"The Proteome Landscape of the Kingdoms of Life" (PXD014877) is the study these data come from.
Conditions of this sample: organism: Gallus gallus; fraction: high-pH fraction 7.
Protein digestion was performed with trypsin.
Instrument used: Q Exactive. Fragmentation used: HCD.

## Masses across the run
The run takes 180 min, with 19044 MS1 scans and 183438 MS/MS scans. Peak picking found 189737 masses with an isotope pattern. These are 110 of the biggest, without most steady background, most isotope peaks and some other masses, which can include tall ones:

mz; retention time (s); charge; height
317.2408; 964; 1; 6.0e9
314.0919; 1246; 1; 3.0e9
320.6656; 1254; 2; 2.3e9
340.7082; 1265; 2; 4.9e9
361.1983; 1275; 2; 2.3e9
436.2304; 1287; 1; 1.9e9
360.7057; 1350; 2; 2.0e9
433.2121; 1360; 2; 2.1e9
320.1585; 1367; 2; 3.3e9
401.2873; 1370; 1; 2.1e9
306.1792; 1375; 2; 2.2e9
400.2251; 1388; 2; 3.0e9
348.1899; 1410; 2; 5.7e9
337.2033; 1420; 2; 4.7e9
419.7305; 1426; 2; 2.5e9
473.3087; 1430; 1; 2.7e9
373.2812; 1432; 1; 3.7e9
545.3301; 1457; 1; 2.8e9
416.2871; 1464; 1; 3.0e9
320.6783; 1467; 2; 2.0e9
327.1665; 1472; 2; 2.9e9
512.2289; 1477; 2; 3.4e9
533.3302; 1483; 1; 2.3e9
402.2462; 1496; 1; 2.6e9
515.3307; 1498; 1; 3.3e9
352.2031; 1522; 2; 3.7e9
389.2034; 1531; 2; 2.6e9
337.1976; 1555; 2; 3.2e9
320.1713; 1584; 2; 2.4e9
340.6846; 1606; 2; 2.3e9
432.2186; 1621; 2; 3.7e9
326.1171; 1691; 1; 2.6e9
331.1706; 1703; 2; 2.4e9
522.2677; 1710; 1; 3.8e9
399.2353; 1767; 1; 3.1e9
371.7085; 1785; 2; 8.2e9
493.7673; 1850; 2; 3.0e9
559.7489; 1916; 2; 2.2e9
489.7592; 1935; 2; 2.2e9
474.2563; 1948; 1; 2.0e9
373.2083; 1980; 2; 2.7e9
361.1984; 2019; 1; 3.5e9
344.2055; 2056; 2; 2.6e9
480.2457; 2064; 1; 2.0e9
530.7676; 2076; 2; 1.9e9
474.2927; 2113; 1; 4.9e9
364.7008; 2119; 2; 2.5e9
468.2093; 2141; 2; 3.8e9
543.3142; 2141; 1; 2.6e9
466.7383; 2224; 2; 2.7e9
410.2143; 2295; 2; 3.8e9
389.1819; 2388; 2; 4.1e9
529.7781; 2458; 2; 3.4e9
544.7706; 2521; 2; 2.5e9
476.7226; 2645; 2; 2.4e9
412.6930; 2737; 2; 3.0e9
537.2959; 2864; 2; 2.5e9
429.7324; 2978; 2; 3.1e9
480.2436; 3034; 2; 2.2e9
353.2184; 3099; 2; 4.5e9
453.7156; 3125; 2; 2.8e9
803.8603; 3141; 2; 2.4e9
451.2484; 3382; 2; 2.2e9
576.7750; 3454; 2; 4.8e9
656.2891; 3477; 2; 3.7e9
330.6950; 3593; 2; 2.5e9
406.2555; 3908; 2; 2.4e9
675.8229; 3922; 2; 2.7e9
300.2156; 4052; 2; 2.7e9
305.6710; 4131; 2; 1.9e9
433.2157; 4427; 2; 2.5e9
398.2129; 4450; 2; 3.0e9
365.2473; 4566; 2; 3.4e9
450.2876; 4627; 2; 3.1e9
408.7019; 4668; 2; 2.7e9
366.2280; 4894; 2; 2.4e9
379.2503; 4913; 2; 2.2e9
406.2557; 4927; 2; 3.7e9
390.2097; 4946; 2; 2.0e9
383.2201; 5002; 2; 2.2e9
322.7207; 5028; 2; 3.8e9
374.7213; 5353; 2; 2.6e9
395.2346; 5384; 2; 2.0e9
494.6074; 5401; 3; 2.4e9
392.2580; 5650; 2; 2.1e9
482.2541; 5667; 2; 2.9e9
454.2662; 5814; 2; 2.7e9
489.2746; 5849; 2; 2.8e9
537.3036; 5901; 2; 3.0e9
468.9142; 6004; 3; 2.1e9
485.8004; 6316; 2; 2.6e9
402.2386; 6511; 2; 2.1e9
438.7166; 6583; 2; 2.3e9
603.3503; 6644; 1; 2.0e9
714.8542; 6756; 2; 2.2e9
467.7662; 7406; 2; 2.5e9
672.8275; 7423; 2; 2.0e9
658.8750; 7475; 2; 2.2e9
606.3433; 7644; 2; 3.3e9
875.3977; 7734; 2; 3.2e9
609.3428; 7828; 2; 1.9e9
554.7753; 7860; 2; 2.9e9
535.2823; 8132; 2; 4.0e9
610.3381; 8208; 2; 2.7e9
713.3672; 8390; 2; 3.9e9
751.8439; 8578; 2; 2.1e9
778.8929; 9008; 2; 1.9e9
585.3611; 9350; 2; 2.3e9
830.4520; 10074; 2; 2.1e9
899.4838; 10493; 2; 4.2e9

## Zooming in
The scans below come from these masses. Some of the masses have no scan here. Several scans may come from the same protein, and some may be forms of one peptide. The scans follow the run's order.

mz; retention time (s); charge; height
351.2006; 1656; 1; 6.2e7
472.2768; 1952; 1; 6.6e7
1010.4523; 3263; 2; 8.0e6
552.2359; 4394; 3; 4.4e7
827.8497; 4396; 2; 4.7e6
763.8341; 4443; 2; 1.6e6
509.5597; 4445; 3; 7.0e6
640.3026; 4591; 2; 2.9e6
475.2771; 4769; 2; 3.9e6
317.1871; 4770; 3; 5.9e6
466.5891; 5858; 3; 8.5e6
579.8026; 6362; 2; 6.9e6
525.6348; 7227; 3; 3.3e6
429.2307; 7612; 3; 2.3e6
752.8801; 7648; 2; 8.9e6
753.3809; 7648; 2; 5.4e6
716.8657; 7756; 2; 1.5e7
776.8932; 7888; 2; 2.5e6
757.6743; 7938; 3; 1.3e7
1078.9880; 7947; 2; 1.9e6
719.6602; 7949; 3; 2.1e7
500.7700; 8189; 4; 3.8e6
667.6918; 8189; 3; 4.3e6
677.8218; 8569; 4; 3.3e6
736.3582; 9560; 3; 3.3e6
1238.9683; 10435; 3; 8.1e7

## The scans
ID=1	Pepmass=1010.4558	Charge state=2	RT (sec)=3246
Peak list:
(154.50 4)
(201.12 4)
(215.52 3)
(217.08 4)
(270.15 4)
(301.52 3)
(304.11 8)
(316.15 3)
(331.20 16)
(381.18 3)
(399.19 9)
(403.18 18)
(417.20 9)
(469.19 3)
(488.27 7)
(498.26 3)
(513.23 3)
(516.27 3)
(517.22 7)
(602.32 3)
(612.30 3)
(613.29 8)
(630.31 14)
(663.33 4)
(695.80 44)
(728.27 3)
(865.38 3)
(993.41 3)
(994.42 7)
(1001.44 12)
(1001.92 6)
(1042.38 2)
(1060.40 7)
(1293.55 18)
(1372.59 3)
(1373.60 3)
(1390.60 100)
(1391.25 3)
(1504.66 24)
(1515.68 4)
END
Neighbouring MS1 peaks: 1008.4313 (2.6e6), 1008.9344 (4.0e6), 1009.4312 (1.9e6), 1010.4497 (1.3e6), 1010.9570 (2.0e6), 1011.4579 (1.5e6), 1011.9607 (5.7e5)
Fragment assignments: 201.12 is b2, 217.08 is int. SE, 270.15 is b3-H2O, 304.11 is int. SSE, 316.15 is int. SEV, 331.20 is y3, 399.19 is b4-H2O, 403.18 is int. SSEV, 417.20 is b4, 488.27 is a5, 498.26 is b5-H2O, 516.27 is b5, 602.32 is a6, 612.30 is b6-H2O, 613.29 is b6-NH3, 630.31 is b6, 663.33 is y7, 695.80 is y14++, 994.42 is y10, 1001.44 is prec-H2O++, 1293.55 is y13, 1372.59 is y14-H2O, 1373.60 is y14-H2O M+1, 1390.60 is y14, 1504.66 is y15
Proposed sequence: ISSEVNPPSDESDSSSAPSK (confidence 90%)

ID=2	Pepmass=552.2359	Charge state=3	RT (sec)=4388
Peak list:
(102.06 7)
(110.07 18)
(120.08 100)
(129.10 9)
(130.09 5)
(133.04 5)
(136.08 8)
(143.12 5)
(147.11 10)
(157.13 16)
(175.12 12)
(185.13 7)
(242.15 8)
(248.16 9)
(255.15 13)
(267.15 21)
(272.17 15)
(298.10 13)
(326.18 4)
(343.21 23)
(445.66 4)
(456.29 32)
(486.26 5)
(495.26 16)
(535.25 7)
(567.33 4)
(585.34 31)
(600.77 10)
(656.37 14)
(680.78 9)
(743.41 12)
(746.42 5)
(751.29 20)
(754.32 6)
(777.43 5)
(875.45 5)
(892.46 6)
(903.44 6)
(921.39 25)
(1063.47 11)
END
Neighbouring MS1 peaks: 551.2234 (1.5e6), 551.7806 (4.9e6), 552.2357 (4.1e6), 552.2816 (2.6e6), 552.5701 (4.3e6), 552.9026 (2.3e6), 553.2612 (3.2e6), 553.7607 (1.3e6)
Fragment assignments: 102.06 is Imm-E, 110.07 is Imm-H, 120.08 is Imm-F, 133.04 is Imm-C(cam), 157.13 is int. IA-CO, 175.12 is y1, 185.13 is int. IA, 255.15 is y2-NH3, 267.15 is a2, 272.17 is y2, 298.10 is int. C(+57.02)H, 326.18 is y3-NH3, 343.21 is y3, 456.29 is y4, 567.33 is y5-H2O, 585.34 is y5, 600.77 is y10++, 656.37 is y6, 680.78 is y11++, 743.41 is y7, 754.32 is y12++, 903.44 is y8, 1063.47 is y9
Proposed sequence: FFC(+57.02)HC(+57.02)C(+57.02)SAEIAPR (confidence 99%)

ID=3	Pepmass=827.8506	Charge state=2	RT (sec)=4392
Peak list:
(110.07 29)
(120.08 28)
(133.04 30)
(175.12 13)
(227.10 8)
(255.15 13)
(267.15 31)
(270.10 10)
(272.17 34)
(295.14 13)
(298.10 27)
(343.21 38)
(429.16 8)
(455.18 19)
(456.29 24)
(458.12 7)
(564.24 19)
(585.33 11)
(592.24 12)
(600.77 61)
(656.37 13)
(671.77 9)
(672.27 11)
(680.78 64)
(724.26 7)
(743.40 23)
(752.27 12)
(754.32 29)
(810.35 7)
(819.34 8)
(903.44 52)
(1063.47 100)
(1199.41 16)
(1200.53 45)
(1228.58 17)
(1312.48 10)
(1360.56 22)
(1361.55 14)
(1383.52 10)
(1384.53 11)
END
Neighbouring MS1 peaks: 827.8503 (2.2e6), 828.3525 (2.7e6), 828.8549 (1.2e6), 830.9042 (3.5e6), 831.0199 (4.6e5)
The same neutral mass as scan 2, at another charge and at about the same time. Shared peaks include that scan's y5, y6, y7, y8, y9, y10++, y11++ and y12++.
Fragment assignments: 110.07 is Imm-H, 120.08 is Imm-F, 133.04 is Imm-C(cam), 175.12 is y1, 255.15 is y2-NH3, 267.15 is a2, 270.10 is int. C(+57.02)H-CO, 272.17 is y2, 295.14 is b2, 298.10 is int. C(+57.02)H, 343.21 is y3, 455.18 is b3, 456.29 is y4, 564.24 is a4, 585.33 is y5, 592.24 is b4, 600.77 is y10++, 656.37 is y6, 672.27 is y11-NH3++, 680.78 is y11++, 743.40 is y7, 752.27 is b5, 754.32 is y12++, 819.34 is prec-NH3++, 903.44 is y8, 1063.47 is y9, 1199.41 is b9, 1200.53 is y10, 1312.48 is b10, 1360.56 is y11, 1383.52 is b11, 1384.53 is b11 M+1
Proposed sequence: FFC(+57.02)HC(+57.02)C(+57.02)SAEIAPR (confidence 99%)

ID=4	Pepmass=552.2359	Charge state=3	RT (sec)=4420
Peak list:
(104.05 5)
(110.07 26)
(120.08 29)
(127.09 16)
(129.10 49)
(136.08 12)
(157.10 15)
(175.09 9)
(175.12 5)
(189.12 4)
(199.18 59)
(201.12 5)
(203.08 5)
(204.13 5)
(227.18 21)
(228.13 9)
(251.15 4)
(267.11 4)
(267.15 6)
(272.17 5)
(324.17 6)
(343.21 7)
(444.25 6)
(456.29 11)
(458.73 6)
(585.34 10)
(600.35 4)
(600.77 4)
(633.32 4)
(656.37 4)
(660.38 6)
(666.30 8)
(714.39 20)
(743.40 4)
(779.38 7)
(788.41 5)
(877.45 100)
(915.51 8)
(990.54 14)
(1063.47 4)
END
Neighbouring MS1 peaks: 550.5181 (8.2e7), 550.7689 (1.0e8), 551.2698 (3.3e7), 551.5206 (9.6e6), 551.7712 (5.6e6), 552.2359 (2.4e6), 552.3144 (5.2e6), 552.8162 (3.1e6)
The same precursor as scan 2. Recurring here: that scan's y2, y3, y4, y5, y6, y7, y9 and y10++.
Fragment assignments: 110.07 is Imm-H, 120.08 is Imm-F, 175.12 is y1, 267.15 is a2, 272.17 is y2, 343.21 is y3, 456.29 is y4, 585.34 is y5, 600.77 is y10++, 656.37 is y6, 743.40 is y7, 1063.47 is y9
Proposed sequence: FFC(+57.02)HC(+57.02)C(+57.02)SAEIAPR (confidence 99%)

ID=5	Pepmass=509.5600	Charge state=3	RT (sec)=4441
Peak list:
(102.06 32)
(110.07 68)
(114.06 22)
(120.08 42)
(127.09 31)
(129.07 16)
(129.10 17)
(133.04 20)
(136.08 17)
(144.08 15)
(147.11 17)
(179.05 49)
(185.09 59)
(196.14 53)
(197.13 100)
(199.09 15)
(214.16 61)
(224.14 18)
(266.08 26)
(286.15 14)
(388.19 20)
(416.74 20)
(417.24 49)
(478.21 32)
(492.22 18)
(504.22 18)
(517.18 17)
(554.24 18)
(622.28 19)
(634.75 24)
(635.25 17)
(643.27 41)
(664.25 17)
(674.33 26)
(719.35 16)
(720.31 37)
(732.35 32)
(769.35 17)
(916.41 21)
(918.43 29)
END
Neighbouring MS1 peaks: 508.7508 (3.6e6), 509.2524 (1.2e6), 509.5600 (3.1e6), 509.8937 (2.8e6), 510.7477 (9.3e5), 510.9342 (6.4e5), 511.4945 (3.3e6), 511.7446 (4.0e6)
Fragment assignments: 110.07 is Imm-H, 120.08 is Imm-F, 133.04 is Imm-C(cam), 179.05 is y1, 214.16 is a2, 224.14 is b2-H2O, 266.08 is y2, 517.18 is y4, 622.28 is int. PC(+57.02)NHL, 634.75 is y10-NH3++, 643.27 is y10++, 664.25 is y5, 769.35 is int. PC(+57.02)NHLF
Proposed sequence: QLPC(+57.02)NHLFHNSC(+57.02) (confidence 90%)

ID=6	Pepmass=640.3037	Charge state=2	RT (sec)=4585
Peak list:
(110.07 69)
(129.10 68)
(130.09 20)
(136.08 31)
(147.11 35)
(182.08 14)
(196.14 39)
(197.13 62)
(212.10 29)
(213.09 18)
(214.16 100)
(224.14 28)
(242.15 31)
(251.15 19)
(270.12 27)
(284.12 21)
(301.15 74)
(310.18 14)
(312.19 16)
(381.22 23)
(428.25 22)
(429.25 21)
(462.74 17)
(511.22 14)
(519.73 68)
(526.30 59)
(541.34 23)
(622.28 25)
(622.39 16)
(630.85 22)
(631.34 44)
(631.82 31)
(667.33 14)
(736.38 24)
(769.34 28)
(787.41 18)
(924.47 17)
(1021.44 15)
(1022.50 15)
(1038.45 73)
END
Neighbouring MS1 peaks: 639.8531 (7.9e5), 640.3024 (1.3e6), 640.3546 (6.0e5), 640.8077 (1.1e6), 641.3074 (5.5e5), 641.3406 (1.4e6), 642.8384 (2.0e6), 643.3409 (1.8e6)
Fragment assignments: 110.07 is Imm-H, 214.16 is a2, 224.14 is b2-H2O, 242.15 is b2, 270.12 is y2, 511.22 is y8-NH3++, 519.73 is y8++, 622.28 is int. PC(+57.02)NHL, 667.33 is y5, 769.34 is int. PC(+57.02)NHLF, 1021.44 is y8-NH3, 1038.45 is y8
Proposed sequence: QLPC(+57.02)NHLFHN (confidence 35%)

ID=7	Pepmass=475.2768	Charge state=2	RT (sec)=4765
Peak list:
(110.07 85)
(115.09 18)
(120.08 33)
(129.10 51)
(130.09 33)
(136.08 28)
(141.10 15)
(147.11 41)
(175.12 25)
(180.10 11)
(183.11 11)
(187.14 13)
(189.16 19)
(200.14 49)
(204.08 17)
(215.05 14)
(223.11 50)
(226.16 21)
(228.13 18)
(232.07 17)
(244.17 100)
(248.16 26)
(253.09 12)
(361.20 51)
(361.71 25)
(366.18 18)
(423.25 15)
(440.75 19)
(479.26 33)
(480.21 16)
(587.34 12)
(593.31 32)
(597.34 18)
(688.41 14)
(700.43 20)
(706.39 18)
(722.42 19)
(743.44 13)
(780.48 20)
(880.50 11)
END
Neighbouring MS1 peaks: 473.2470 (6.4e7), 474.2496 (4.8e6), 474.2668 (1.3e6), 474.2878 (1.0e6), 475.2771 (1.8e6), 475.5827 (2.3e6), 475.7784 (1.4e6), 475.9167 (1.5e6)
Fragment assignments: 110.07 is Imm-H, 129.10 is y1-H2O, 130.09 is y1-NH3, 147.11 is y1, 200.14 is a2, 226.16 is y2-H2O, 228.13 is b2, 244.17 is y2, 253.09 is int. HD, 361.71 is y6++, 366.18 is int. IHD, 479.26 is int. IHDL, 593.31 is b5, 706.39 is b6, 722.42 is y6
Proposed sequence: NIHDLIPK (confidence 98%)

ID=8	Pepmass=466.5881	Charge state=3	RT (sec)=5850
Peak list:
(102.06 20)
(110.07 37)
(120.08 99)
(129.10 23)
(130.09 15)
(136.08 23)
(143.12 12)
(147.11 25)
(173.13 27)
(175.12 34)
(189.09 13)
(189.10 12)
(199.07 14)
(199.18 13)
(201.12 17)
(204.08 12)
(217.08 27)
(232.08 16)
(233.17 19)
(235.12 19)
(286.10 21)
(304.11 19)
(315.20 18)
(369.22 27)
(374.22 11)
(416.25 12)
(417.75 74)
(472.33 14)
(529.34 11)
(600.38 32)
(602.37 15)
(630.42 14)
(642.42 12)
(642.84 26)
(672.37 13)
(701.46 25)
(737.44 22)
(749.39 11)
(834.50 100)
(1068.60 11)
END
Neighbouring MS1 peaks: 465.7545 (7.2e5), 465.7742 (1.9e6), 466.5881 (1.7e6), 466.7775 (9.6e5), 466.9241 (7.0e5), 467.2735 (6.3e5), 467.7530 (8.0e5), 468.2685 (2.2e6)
Fragment assignments: 102.06 is Imm-E, 110.07 is Imm-H, 120.08 is Imm-F, 173.13 is a2, 175.12 is y1, 201.12 is b2, 235.12 is int. PH, 286.10 is int. SES-H2O, 304.11 is int. SES, 369.22 is y6++, 417.75 is y7++, 472.33 is y4, 600.38 is y5, 642.84 is y11++, 737.44 is y6, 834.50 is y7, 1068.60 is y9
Proposed sequence: ISESFPHQALLR (confidence 99%)
Probably co-isolated: SGFLITPAK (2+), giving 147.11 is y1, 315.20 is y3, 416.25 is y4, 529.34 is y5, 642.42 is y6

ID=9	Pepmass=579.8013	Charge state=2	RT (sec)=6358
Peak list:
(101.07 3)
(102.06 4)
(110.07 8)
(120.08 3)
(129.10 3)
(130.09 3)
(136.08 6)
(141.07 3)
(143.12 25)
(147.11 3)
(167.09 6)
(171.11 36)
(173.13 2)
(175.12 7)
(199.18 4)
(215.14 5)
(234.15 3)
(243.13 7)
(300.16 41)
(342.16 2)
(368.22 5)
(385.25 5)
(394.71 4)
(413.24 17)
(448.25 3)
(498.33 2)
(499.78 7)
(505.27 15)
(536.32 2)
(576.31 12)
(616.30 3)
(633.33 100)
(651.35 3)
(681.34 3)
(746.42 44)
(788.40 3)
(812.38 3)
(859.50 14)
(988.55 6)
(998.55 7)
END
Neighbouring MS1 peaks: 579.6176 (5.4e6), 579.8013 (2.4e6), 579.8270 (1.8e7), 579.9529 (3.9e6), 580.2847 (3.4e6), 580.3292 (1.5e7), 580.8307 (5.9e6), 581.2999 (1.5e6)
Fragment assignments: 102.06 is Imm-E, 110.07 is Imm-H, 120.08 is Imm-F, 129.10 is y1-H2O, 130.09 is y1-NH3, 147.11 is y1, 167.09 is a1, 234.15 is y2, 342.16 is b2, 681.34 is b5, 812.38 is b6
Proposed sequence: (+57.02)-HFLPEMLSK (confidence 15%) or (+57.02)-HFIPEMLSK (confidence 15%) or H(+57.02)FLPEMLSK (confidence 5%)

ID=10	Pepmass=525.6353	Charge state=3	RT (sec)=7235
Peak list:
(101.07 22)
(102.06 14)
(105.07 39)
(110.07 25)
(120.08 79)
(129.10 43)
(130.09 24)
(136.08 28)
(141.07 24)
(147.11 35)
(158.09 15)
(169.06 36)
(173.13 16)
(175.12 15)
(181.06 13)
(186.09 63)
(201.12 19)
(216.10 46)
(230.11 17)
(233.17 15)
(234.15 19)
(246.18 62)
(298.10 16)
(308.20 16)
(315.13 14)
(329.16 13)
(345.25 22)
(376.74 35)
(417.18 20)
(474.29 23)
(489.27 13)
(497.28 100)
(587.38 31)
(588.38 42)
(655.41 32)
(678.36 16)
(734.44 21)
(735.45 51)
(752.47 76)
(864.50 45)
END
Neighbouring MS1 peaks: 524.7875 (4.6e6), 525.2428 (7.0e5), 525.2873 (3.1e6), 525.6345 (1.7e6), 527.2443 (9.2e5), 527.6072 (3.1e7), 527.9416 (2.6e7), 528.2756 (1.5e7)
Fragment assignments: 101.07 is Imm-Q, 129.10 is y1-H2O, 130.09 is y1-NH3, 147.11 is y1, 230.11 is b2, 308.20 is int. PPL, 376.74 is y7++, 655.41 is y6, 752.47 is y7
Proposed sequence: TQTPPLGQPPQLGLK (confidence 90%)

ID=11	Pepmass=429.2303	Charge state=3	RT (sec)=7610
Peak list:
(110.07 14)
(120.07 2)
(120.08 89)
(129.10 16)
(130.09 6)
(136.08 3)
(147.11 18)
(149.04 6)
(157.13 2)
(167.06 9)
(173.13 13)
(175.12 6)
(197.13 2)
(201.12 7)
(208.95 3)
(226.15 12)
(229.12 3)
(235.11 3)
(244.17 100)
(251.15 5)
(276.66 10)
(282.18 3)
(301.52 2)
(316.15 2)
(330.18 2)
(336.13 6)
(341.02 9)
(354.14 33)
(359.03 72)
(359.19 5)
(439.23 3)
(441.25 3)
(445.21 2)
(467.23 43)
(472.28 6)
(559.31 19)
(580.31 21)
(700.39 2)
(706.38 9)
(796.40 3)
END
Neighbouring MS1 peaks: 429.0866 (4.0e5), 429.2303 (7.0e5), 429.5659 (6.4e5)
Fragment assignments: 110.07 is Imm-H, 120.08 is Imm-F, 129.10 is y1-H2O, 130.09 is y1-NH3, 147.11 is y1, 173.13 is int. SI-CO, 201.12 is int. SI, 226.15 is y2-H2O, 229.12 is int. ID, 235.11 is int. FS, 244.17 is y2, 251.15 is int. HL, 336.13 is b3-H2O, 354.14 is b3, 359.19 is y3, 439.23 is a4, 467.23 is b4, 472.28 is y4, 559.31 is y5, 580.31 is b5, 706.38 is y6, 796.40 is b7-H2O
Proposed sequence: DTHLIFSIDPK (confidence 99%)

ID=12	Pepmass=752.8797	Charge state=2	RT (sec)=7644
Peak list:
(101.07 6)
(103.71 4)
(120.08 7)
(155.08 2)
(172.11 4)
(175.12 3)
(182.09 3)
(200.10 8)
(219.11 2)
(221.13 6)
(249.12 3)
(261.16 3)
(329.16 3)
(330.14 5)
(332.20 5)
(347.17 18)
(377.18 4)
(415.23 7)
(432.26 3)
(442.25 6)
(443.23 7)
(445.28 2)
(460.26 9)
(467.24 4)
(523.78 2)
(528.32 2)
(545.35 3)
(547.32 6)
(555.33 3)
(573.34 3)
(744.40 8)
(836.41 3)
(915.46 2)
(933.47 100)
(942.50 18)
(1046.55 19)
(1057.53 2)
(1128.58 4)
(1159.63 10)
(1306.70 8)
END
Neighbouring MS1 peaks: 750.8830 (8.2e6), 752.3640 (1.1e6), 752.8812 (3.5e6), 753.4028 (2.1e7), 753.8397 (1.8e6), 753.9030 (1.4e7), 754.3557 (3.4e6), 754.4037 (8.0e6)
Fragment assignments: 101.07 is Imm-Q, 120.08 is Imm-F, 175.12 is y1, 221.13 is a2, 249.12 is b2, 377.18 is b3, 942.50 is y8, 1128.58 is y9
Proposed sequence: TFQWPNSVEIQR (confidence 90%)

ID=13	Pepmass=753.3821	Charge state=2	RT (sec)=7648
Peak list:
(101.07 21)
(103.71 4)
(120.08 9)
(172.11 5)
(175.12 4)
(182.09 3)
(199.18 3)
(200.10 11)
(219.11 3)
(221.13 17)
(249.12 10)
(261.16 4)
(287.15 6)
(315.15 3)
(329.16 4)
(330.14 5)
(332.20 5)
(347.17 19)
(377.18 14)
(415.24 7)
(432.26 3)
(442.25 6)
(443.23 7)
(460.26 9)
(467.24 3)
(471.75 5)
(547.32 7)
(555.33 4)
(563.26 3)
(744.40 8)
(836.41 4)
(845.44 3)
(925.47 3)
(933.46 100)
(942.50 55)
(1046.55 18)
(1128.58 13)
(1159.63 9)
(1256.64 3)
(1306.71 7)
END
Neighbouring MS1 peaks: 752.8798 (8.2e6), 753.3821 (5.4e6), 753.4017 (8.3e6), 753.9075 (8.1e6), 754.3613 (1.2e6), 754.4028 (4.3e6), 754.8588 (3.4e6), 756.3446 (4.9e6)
Fragment assignments: 101.07 is Imm-Q, 120.08 is Imm-F, 175.12 is y1, 221.13 is a2, 249.12 is b2, 377.18 is b3, 471.75 is y8++, 563.26 is b4, 845.44 is y7, 925.47 is y8-NH3, 942.50 is y8, 1128.58 is y9, 1256.64 is y10
Proposed sequence: TFQWPNSVEIQR via the M+1 peak (confidence 90%)

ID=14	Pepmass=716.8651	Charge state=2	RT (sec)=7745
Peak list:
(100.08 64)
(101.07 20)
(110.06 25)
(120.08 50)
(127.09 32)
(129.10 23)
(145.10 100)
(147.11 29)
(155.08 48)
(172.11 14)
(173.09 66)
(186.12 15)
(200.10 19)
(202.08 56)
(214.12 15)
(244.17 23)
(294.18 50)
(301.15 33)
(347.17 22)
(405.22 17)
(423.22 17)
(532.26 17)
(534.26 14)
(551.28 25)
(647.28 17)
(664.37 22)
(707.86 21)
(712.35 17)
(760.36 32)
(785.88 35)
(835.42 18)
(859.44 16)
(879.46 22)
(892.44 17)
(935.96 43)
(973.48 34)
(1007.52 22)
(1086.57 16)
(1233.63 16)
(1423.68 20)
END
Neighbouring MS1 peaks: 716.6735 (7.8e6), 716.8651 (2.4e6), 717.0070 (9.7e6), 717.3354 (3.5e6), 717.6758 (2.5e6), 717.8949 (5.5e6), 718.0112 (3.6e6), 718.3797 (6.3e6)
Fragment assignments: 101.07 is a1, 120.08 is Imm-F, 129.10 is y1-H2O, 147.11 is y1, 172.11 is a2, 200.10 is b2, 244.17 is y2, 347.17 is b3, 532.26 is y4, 647.28 is y5, 707.86 is prec-H2O++, 760.36 is y6, 859.44 is y7, 973.48 is y8, 1086.57 is y9, 1233.63 is y10
Proposed sequence: QAFLNVLDQC(+57.02)PK (confidence 99%)

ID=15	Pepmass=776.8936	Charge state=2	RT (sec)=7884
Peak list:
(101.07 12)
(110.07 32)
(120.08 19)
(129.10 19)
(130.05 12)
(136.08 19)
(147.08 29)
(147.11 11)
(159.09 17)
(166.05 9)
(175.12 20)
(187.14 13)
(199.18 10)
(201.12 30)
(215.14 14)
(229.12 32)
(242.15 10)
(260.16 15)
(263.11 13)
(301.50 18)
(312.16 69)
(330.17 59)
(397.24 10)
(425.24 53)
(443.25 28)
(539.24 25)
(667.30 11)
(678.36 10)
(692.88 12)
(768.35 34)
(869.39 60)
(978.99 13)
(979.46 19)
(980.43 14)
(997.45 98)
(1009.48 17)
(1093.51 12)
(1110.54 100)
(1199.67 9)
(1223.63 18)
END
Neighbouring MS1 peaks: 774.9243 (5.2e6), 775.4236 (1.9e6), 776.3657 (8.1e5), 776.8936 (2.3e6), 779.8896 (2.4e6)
Fragment assignments: 101.07 is Imm-Q, 120.08 is Imm-F, 175.12 is y1, 187.14 is int. LT-CO, 201.12 is a2, 215.14 is int. LT, 229.12 is b2, 242.15 is int. IQ, 312.16 is b3-H2O, 330.17 is b3, 425.24 is b4-H2O, 443.25 is b4, 539.24 is y4, 667.30 is y5, 768.35 is y6, 869.39 is y7, 980.43 is y8-NH3, 997.45 is y8, 1093.51 is y9-NH3, 1110.54 is y9, 1223.63 is y10
Proposed sequence: DLTIIQTTQGFC(+57.02)R (confidence 99%)

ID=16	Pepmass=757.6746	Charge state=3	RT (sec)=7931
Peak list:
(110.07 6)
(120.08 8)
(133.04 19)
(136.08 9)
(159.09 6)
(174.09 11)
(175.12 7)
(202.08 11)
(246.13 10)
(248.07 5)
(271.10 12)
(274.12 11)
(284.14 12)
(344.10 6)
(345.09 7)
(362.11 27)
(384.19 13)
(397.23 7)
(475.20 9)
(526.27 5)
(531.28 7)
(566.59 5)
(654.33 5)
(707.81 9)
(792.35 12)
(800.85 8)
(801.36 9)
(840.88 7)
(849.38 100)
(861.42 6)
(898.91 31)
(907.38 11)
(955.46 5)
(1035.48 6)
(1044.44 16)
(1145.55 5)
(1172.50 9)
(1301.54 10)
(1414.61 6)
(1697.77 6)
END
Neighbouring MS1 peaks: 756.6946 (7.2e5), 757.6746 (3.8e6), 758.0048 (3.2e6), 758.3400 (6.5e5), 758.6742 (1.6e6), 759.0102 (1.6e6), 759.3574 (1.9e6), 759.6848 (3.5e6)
Fragment assignments: 110.07 is Imm-H, 133.04 is Imm-C(cam), 159.09 is Imm-W, 174.09 is a2, 175.12 is y1, 202.08 is b2, 246.13 is int. C(+57.02)I-CO, 248.07 is int. SC(+57.02), 274.12 is int. C(+57.02)I, 284.14 is int. PW, 344.10 is b3-H2O, 345.09 is b3-NH3, 362.11 is b3, 397.23 is int. PWL, 475.20 is b4, 526.27 is int. PWLE, 531.28 is y4, 654.33 is int. PWLEQ, 707.81 is y11++, 792.35 is y6, 800.85 is y12++, 840.88 is y13-NH3++, 849.38 is y13++, 898.91 is y14++, 907.38 is y7, 955.46 is y15++, 1035.48 is y16++, 1044.44 is y8, 1172.50 is y9, 1301.54 is y10, 1414.61 is y11, 1697.77 is y13
Proposed sequence: NSC(+57.02)IVPWLEQHDTC(+57.02)PVC(+57.02)R (confidence 99%)

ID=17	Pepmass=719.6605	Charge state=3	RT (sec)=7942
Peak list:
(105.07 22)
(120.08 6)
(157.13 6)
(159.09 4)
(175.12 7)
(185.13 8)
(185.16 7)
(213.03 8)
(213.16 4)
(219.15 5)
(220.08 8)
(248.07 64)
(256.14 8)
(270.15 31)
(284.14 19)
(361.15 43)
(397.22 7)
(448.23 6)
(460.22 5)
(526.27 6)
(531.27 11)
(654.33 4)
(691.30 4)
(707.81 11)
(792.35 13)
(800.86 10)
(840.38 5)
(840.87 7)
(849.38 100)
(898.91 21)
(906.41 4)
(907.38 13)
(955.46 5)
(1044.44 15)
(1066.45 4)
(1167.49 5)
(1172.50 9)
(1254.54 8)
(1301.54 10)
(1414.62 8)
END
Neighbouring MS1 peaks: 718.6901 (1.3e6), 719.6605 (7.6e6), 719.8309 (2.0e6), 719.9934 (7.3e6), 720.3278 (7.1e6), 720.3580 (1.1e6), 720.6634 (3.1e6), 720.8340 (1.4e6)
Against scan 16, this peptide measures about 114.04 Da lighter. Recurring here: that scan's y9, y10, y11, y11++, y12++, y13++, y14++ and y15++. Moved by the same mass: that scan's b3 to 248.07 (b2 here), b4 to 361.15 (b3 here).
Fragment assignments: 159.09 is Imm-W, 175.12 is y1, 185.16 is int. IV-CO, 213.16 is int. IV, 220.08 is a2, 248.07 is b2, 256.14 is int. PW-CO, 284.14 is int. PW, 361.15 is b3, 397.22 is int. PWL, 460.22 is b4, 526.27 is int. PWLE, 531.27 is y4, 654.33 is int. PWLEQ, 691.30 is y5, 707.81 is y11++, 792.35 is y6, 800.86 is y12++, 840.38 is y13-H2O++, 840.87 is y13-NH3++, 849.38 is y13++, 898.91 is y14++, 907.38 is y7, 955.46 is y15++, 1044.44 is y8, 1172.50 is y9, 1301.54 is y10, 1414.62 is y11
Proposed sequence: SC(+57.02)IVPWLEQHDTC(+57.02)PVC(+57.02)R (confidence 99%)

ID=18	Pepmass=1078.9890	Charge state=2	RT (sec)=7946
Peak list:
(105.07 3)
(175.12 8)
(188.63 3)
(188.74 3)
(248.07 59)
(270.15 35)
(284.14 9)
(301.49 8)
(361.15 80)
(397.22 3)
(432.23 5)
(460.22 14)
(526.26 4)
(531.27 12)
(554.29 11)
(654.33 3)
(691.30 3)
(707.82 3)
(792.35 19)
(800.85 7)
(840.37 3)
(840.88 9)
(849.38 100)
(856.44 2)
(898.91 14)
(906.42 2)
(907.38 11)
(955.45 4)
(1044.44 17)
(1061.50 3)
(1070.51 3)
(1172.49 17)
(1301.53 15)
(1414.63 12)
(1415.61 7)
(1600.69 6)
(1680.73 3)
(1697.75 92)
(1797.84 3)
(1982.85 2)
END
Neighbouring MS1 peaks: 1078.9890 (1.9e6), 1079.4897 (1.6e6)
The same neutral mass as scan 17, in a different charge state and at about the same time. Shared peaks include scan 17's y8, y9, y10, y11, y11++, y12++, y13++ and y14++.
Fragment assignments: 175.12 is y1, 248.07 is b2, 284.14 is int. PW, 361.15 is b3, 397.22 is int. PWL, 432.23 is a4, 460.22 is b4, 526.26 is int. PWLE, 531.27 is y4, 691.30 is y5, 707.82 is y11++, 792.35 is y6, 800.85 is y12++, 840.37 is y13-H2O++, 849.38 is y13++, 856.44 is b7, 898.91 is y14++, 907.38 is y7, 1044.44 is y8, 1172.49 is y9, 1301.53 is y10, 1414.63 is y11, 1600.69 is y12, 1680.73 is y13-NH3, 1697.75 is y13, 1982.85 is b16
Proposed sequence: SC(+57.02)IVPWLEQHDTC(+57.02)PVC(+57.02)R (confidence 99%)

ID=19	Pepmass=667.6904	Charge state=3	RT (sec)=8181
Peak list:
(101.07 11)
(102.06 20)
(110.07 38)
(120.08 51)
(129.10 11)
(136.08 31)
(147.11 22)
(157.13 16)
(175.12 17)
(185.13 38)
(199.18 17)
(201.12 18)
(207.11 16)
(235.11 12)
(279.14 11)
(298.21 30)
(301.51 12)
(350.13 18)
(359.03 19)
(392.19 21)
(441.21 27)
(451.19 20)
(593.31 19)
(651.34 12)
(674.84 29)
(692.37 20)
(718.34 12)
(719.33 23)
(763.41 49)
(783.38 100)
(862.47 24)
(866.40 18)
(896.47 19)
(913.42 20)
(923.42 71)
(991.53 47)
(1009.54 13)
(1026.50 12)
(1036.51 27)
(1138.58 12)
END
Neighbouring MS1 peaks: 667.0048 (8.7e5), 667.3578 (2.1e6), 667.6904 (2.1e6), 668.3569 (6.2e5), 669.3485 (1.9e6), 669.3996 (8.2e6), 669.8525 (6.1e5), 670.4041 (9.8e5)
Fragment assignments: 102.06 is Imm-E, 110.07 is Imm-H, 129.10 is y1-H2O, 147.11 is y1, 157.13 is a2, 185.13 is b2, 392.19 is y6++, 451.19 is int. PSHE, 593.31 is b6, 692.37 is b7, 763.41 is b8, 783.38 is y6, 862.47 is b9, 896.47 is y7, 991.53 is b10, 1009.54 is y8, 1138.58 is y9
Proposed sequence: AIHGDVVAVELLPSHEWK via the M+1 peak (confidence 99%)

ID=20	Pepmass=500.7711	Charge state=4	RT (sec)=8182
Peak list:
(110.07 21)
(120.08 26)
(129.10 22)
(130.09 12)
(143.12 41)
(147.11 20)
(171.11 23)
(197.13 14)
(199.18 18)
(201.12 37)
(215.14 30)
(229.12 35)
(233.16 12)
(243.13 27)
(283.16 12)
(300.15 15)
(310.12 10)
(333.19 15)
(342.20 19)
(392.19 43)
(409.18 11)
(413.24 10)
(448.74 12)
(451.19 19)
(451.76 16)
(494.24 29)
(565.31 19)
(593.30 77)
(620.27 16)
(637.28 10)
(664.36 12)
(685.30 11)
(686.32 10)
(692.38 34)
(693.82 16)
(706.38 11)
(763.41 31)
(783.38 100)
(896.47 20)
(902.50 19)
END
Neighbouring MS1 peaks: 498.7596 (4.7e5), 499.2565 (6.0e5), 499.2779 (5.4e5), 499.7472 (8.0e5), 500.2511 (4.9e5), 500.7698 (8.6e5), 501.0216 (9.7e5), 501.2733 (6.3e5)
Fragment assignments: 110.07 is Imm-H, 129.10 is y1-H2O, 130.09 is y1-NH3, 143.12 is int. VA-CO, 147.11 is y1, 171.11 is int. VA, 201.12 is int. VE-CO, 215.14 is int. EL-CO, 229.12 is int. VE, 243.13 is int. EL, 300.15 is y4++, 310.12 is int. HGD, 333.19 is y2, 342.20 is int. VEL, 392.19 is y6++, 409.18 is int. HGDV, 413.24 is int. AVEL, 448.74 is y7++, 451.19 is int. PSHE, 494.24 is b5, 565.31 is a6, 593.30 is b6, 637.28 is int. PSHEW, 686.32 is y5, 692.38 is b7, 763.41 is b8, 783.38 is y6, 896.47 is y7
Proposed sequence: AIHGDVVAVELLPSHEWK (confidence 99%)

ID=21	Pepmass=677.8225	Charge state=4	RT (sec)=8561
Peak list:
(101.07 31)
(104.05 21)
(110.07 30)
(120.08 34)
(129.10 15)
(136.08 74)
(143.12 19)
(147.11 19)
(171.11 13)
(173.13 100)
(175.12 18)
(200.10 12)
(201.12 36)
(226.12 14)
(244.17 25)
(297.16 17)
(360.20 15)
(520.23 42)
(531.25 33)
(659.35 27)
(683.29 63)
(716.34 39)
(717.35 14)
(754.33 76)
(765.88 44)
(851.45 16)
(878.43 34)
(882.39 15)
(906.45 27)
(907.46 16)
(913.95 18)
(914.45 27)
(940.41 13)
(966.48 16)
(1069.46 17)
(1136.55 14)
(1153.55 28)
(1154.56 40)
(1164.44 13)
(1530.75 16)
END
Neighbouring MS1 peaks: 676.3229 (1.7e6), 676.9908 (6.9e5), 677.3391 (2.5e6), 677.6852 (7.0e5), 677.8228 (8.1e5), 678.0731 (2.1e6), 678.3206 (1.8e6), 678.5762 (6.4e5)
Fragment assignments: 101.07 is Imm-Q, 104.05 is Imm-M, 110.07 is Imm-H, 120.08 is Imm-F, 136.08 is Imm-Y, 175.12 is y1, 200.10 is int. QA, 226.12 is int. PQ, 297.16 is int. PQA, 360.20 is y3, 520.23 is y4, 659.35 is b5, 683.29 is y5, 716.34 is b11++, 754.33 is y6, 765.88 is b12++, 878.43 is b14++, 882.39 is y7, 913.95 is b15++, 914.45 is b15++ M+1, 1530.75 is b12
Proposed sequence: LREPYMDEIFHVPQAQAYC(+57.02)QGR (confidence 90%)

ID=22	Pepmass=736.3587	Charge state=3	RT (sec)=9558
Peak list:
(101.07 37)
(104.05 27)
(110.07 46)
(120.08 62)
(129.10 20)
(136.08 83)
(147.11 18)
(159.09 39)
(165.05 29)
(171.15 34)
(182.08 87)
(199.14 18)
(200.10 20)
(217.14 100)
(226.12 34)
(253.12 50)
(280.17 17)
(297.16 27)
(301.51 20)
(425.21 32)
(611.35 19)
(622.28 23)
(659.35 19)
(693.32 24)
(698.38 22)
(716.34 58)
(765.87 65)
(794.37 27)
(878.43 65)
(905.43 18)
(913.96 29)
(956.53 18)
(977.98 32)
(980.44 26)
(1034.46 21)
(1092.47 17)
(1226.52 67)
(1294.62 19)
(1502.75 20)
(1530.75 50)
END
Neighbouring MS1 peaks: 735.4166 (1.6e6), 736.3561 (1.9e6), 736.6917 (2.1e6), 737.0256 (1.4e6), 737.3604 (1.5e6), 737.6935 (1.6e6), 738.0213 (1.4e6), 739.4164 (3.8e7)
Compared with scan 21, this peptide measures about 501.21 Da lighter. Shared peaks include that scan's b5, b11++, b12, b12++, b14++ and b15++. Shifted by that mass: scan 21's y5 to 182.08 (y1 here), y6 to 253.12 (y2 here).
Fragment assignments: 101.07 is Imm-Q, 104.05 is Imm-M, 110.07 is Imm-H, 120.08 is Imm-F, 136.08 is Imm-Y, 182.08 is y1, 200.10 is int. QA, 226.12 is int. PQ, 253.12 is y2, 297.16 is int. PQA, 425.21 is int. PQAQ, 659.35 is b5, 716.34 is b11++, 765.87 is b12++, 878.43 is b14++, 913.96 is b15++, 977.98 is b16++, 1034.46 is b8, 1294.62 is b10, 1502.75 is a12, 1530.75 is b12
Proposed sequence: LREPYMDEIFHVPQAQAY (confidence 99%)

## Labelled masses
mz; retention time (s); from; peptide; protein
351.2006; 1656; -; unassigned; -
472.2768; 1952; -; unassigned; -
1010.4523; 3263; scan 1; ISSEVNPPSDESDSSSAPSK; NAT1
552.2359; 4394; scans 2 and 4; FFC(+57.02)HC(+57.02)C(+57.02)SAEIAPR; RNF126
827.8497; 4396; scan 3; FFC(+57.02)HC(+57.02)C(+57.02)SAEIAPR; RNF126
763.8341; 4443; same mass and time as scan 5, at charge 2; QLPC(+57.02)NHLFHNSC(+57.02); RNF126
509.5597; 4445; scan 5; QLPC(+57.02)NHLFHNSC(+57.02); RNF126
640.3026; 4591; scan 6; QLPC(+57.02)NHLFHN (only a guess); RNF126, if the peptide is right
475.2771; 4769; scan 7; NIHDLIPK; DIS3L
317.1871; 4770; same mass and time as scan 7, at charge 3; NIHDLIPK; DIS3L
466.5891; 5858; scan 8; ISESFPHQALLR; DIS3L
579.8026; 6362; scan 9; (+57.02)-HFLPEMLSK (only a guess); NAT1, if the peptide is right
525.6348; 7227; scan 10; TQTPPLGQPPQLGLK; NAT1
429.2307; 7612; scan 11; DTHLIFSIDPK; DIS3L
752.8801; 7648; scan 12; TFQWPNSVEIQR; ALG10
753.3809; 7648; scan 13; TFQWPNSVEIQR via the M+1 peak; ALG10
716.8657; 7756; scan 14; QAFLNVLDQC(+57.02)PK; NAT1
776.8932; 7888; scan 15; DLTIIQTTQGFC(+57.02)R; PGM2
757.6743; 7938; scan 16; NSC(+57.02)IVPWLEQHDTC(+57.02)PVC(+57.02)R; RNF126
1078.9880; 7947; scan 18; SC(+57.02)IVPWLEQHDTC(+57.02)PVC(+57.02)R; RNF126
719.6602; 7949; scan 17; SC(+57.02)IVPWLEQHDTC(+57.02)PVC(+57.02)R; RNF126
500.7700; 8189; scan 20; AIHGDVVAVELLPSHEWK; DIS3L
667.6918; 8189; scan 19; AIHGDVVAVELLPSHEWK via the M+1 peak; DIS3L
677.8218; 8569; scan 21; LREPYMDEIFHVPQAQAYC(+57.02)QGR; ALG10
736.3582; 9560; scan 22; LREPYMDEIFHVPQAQAY; ALG10
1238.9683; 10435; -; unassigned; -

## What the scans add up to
- Scans 1, 10 and 14: 3 peptides of Eukaryotic translation initiation factor 4 gamma 2 (NAT1, Q5KTT9). These scans cover residues 463-477, 577-588 and 737-756 of its 864 residues. Scan 9 may belong here too.
- Scans 2, 3, 4, 5, 16, 17 and 18: 4 peptides of E3 ubiquitin-protein ligase RNF126 (RNF126, A0A1D5NZC4). These scans cover residues 84-96 and 318-344 of its 385 residues. Scan 6 may belong here too.
- Scans 7, 8, 11, 19 and 20: 4 peptides of DIS3-like exonuclease 1 (DIS3L, A0A8V0Z3V0). These scans cover residues 285-302, 467-477, 662-669 and 693-704 of its 1054 residues.
- Scans 12, 13, 21 and 22: 3 peptides of Dol-P-Glc:Glc(2)Man(9)GlcNAc(2)-PP-Dol alpha-1,2-glucosyltransferase (ALG10, Q5ZKB3). These scans cover residues 31-52 and 458-469 of its 472 residues.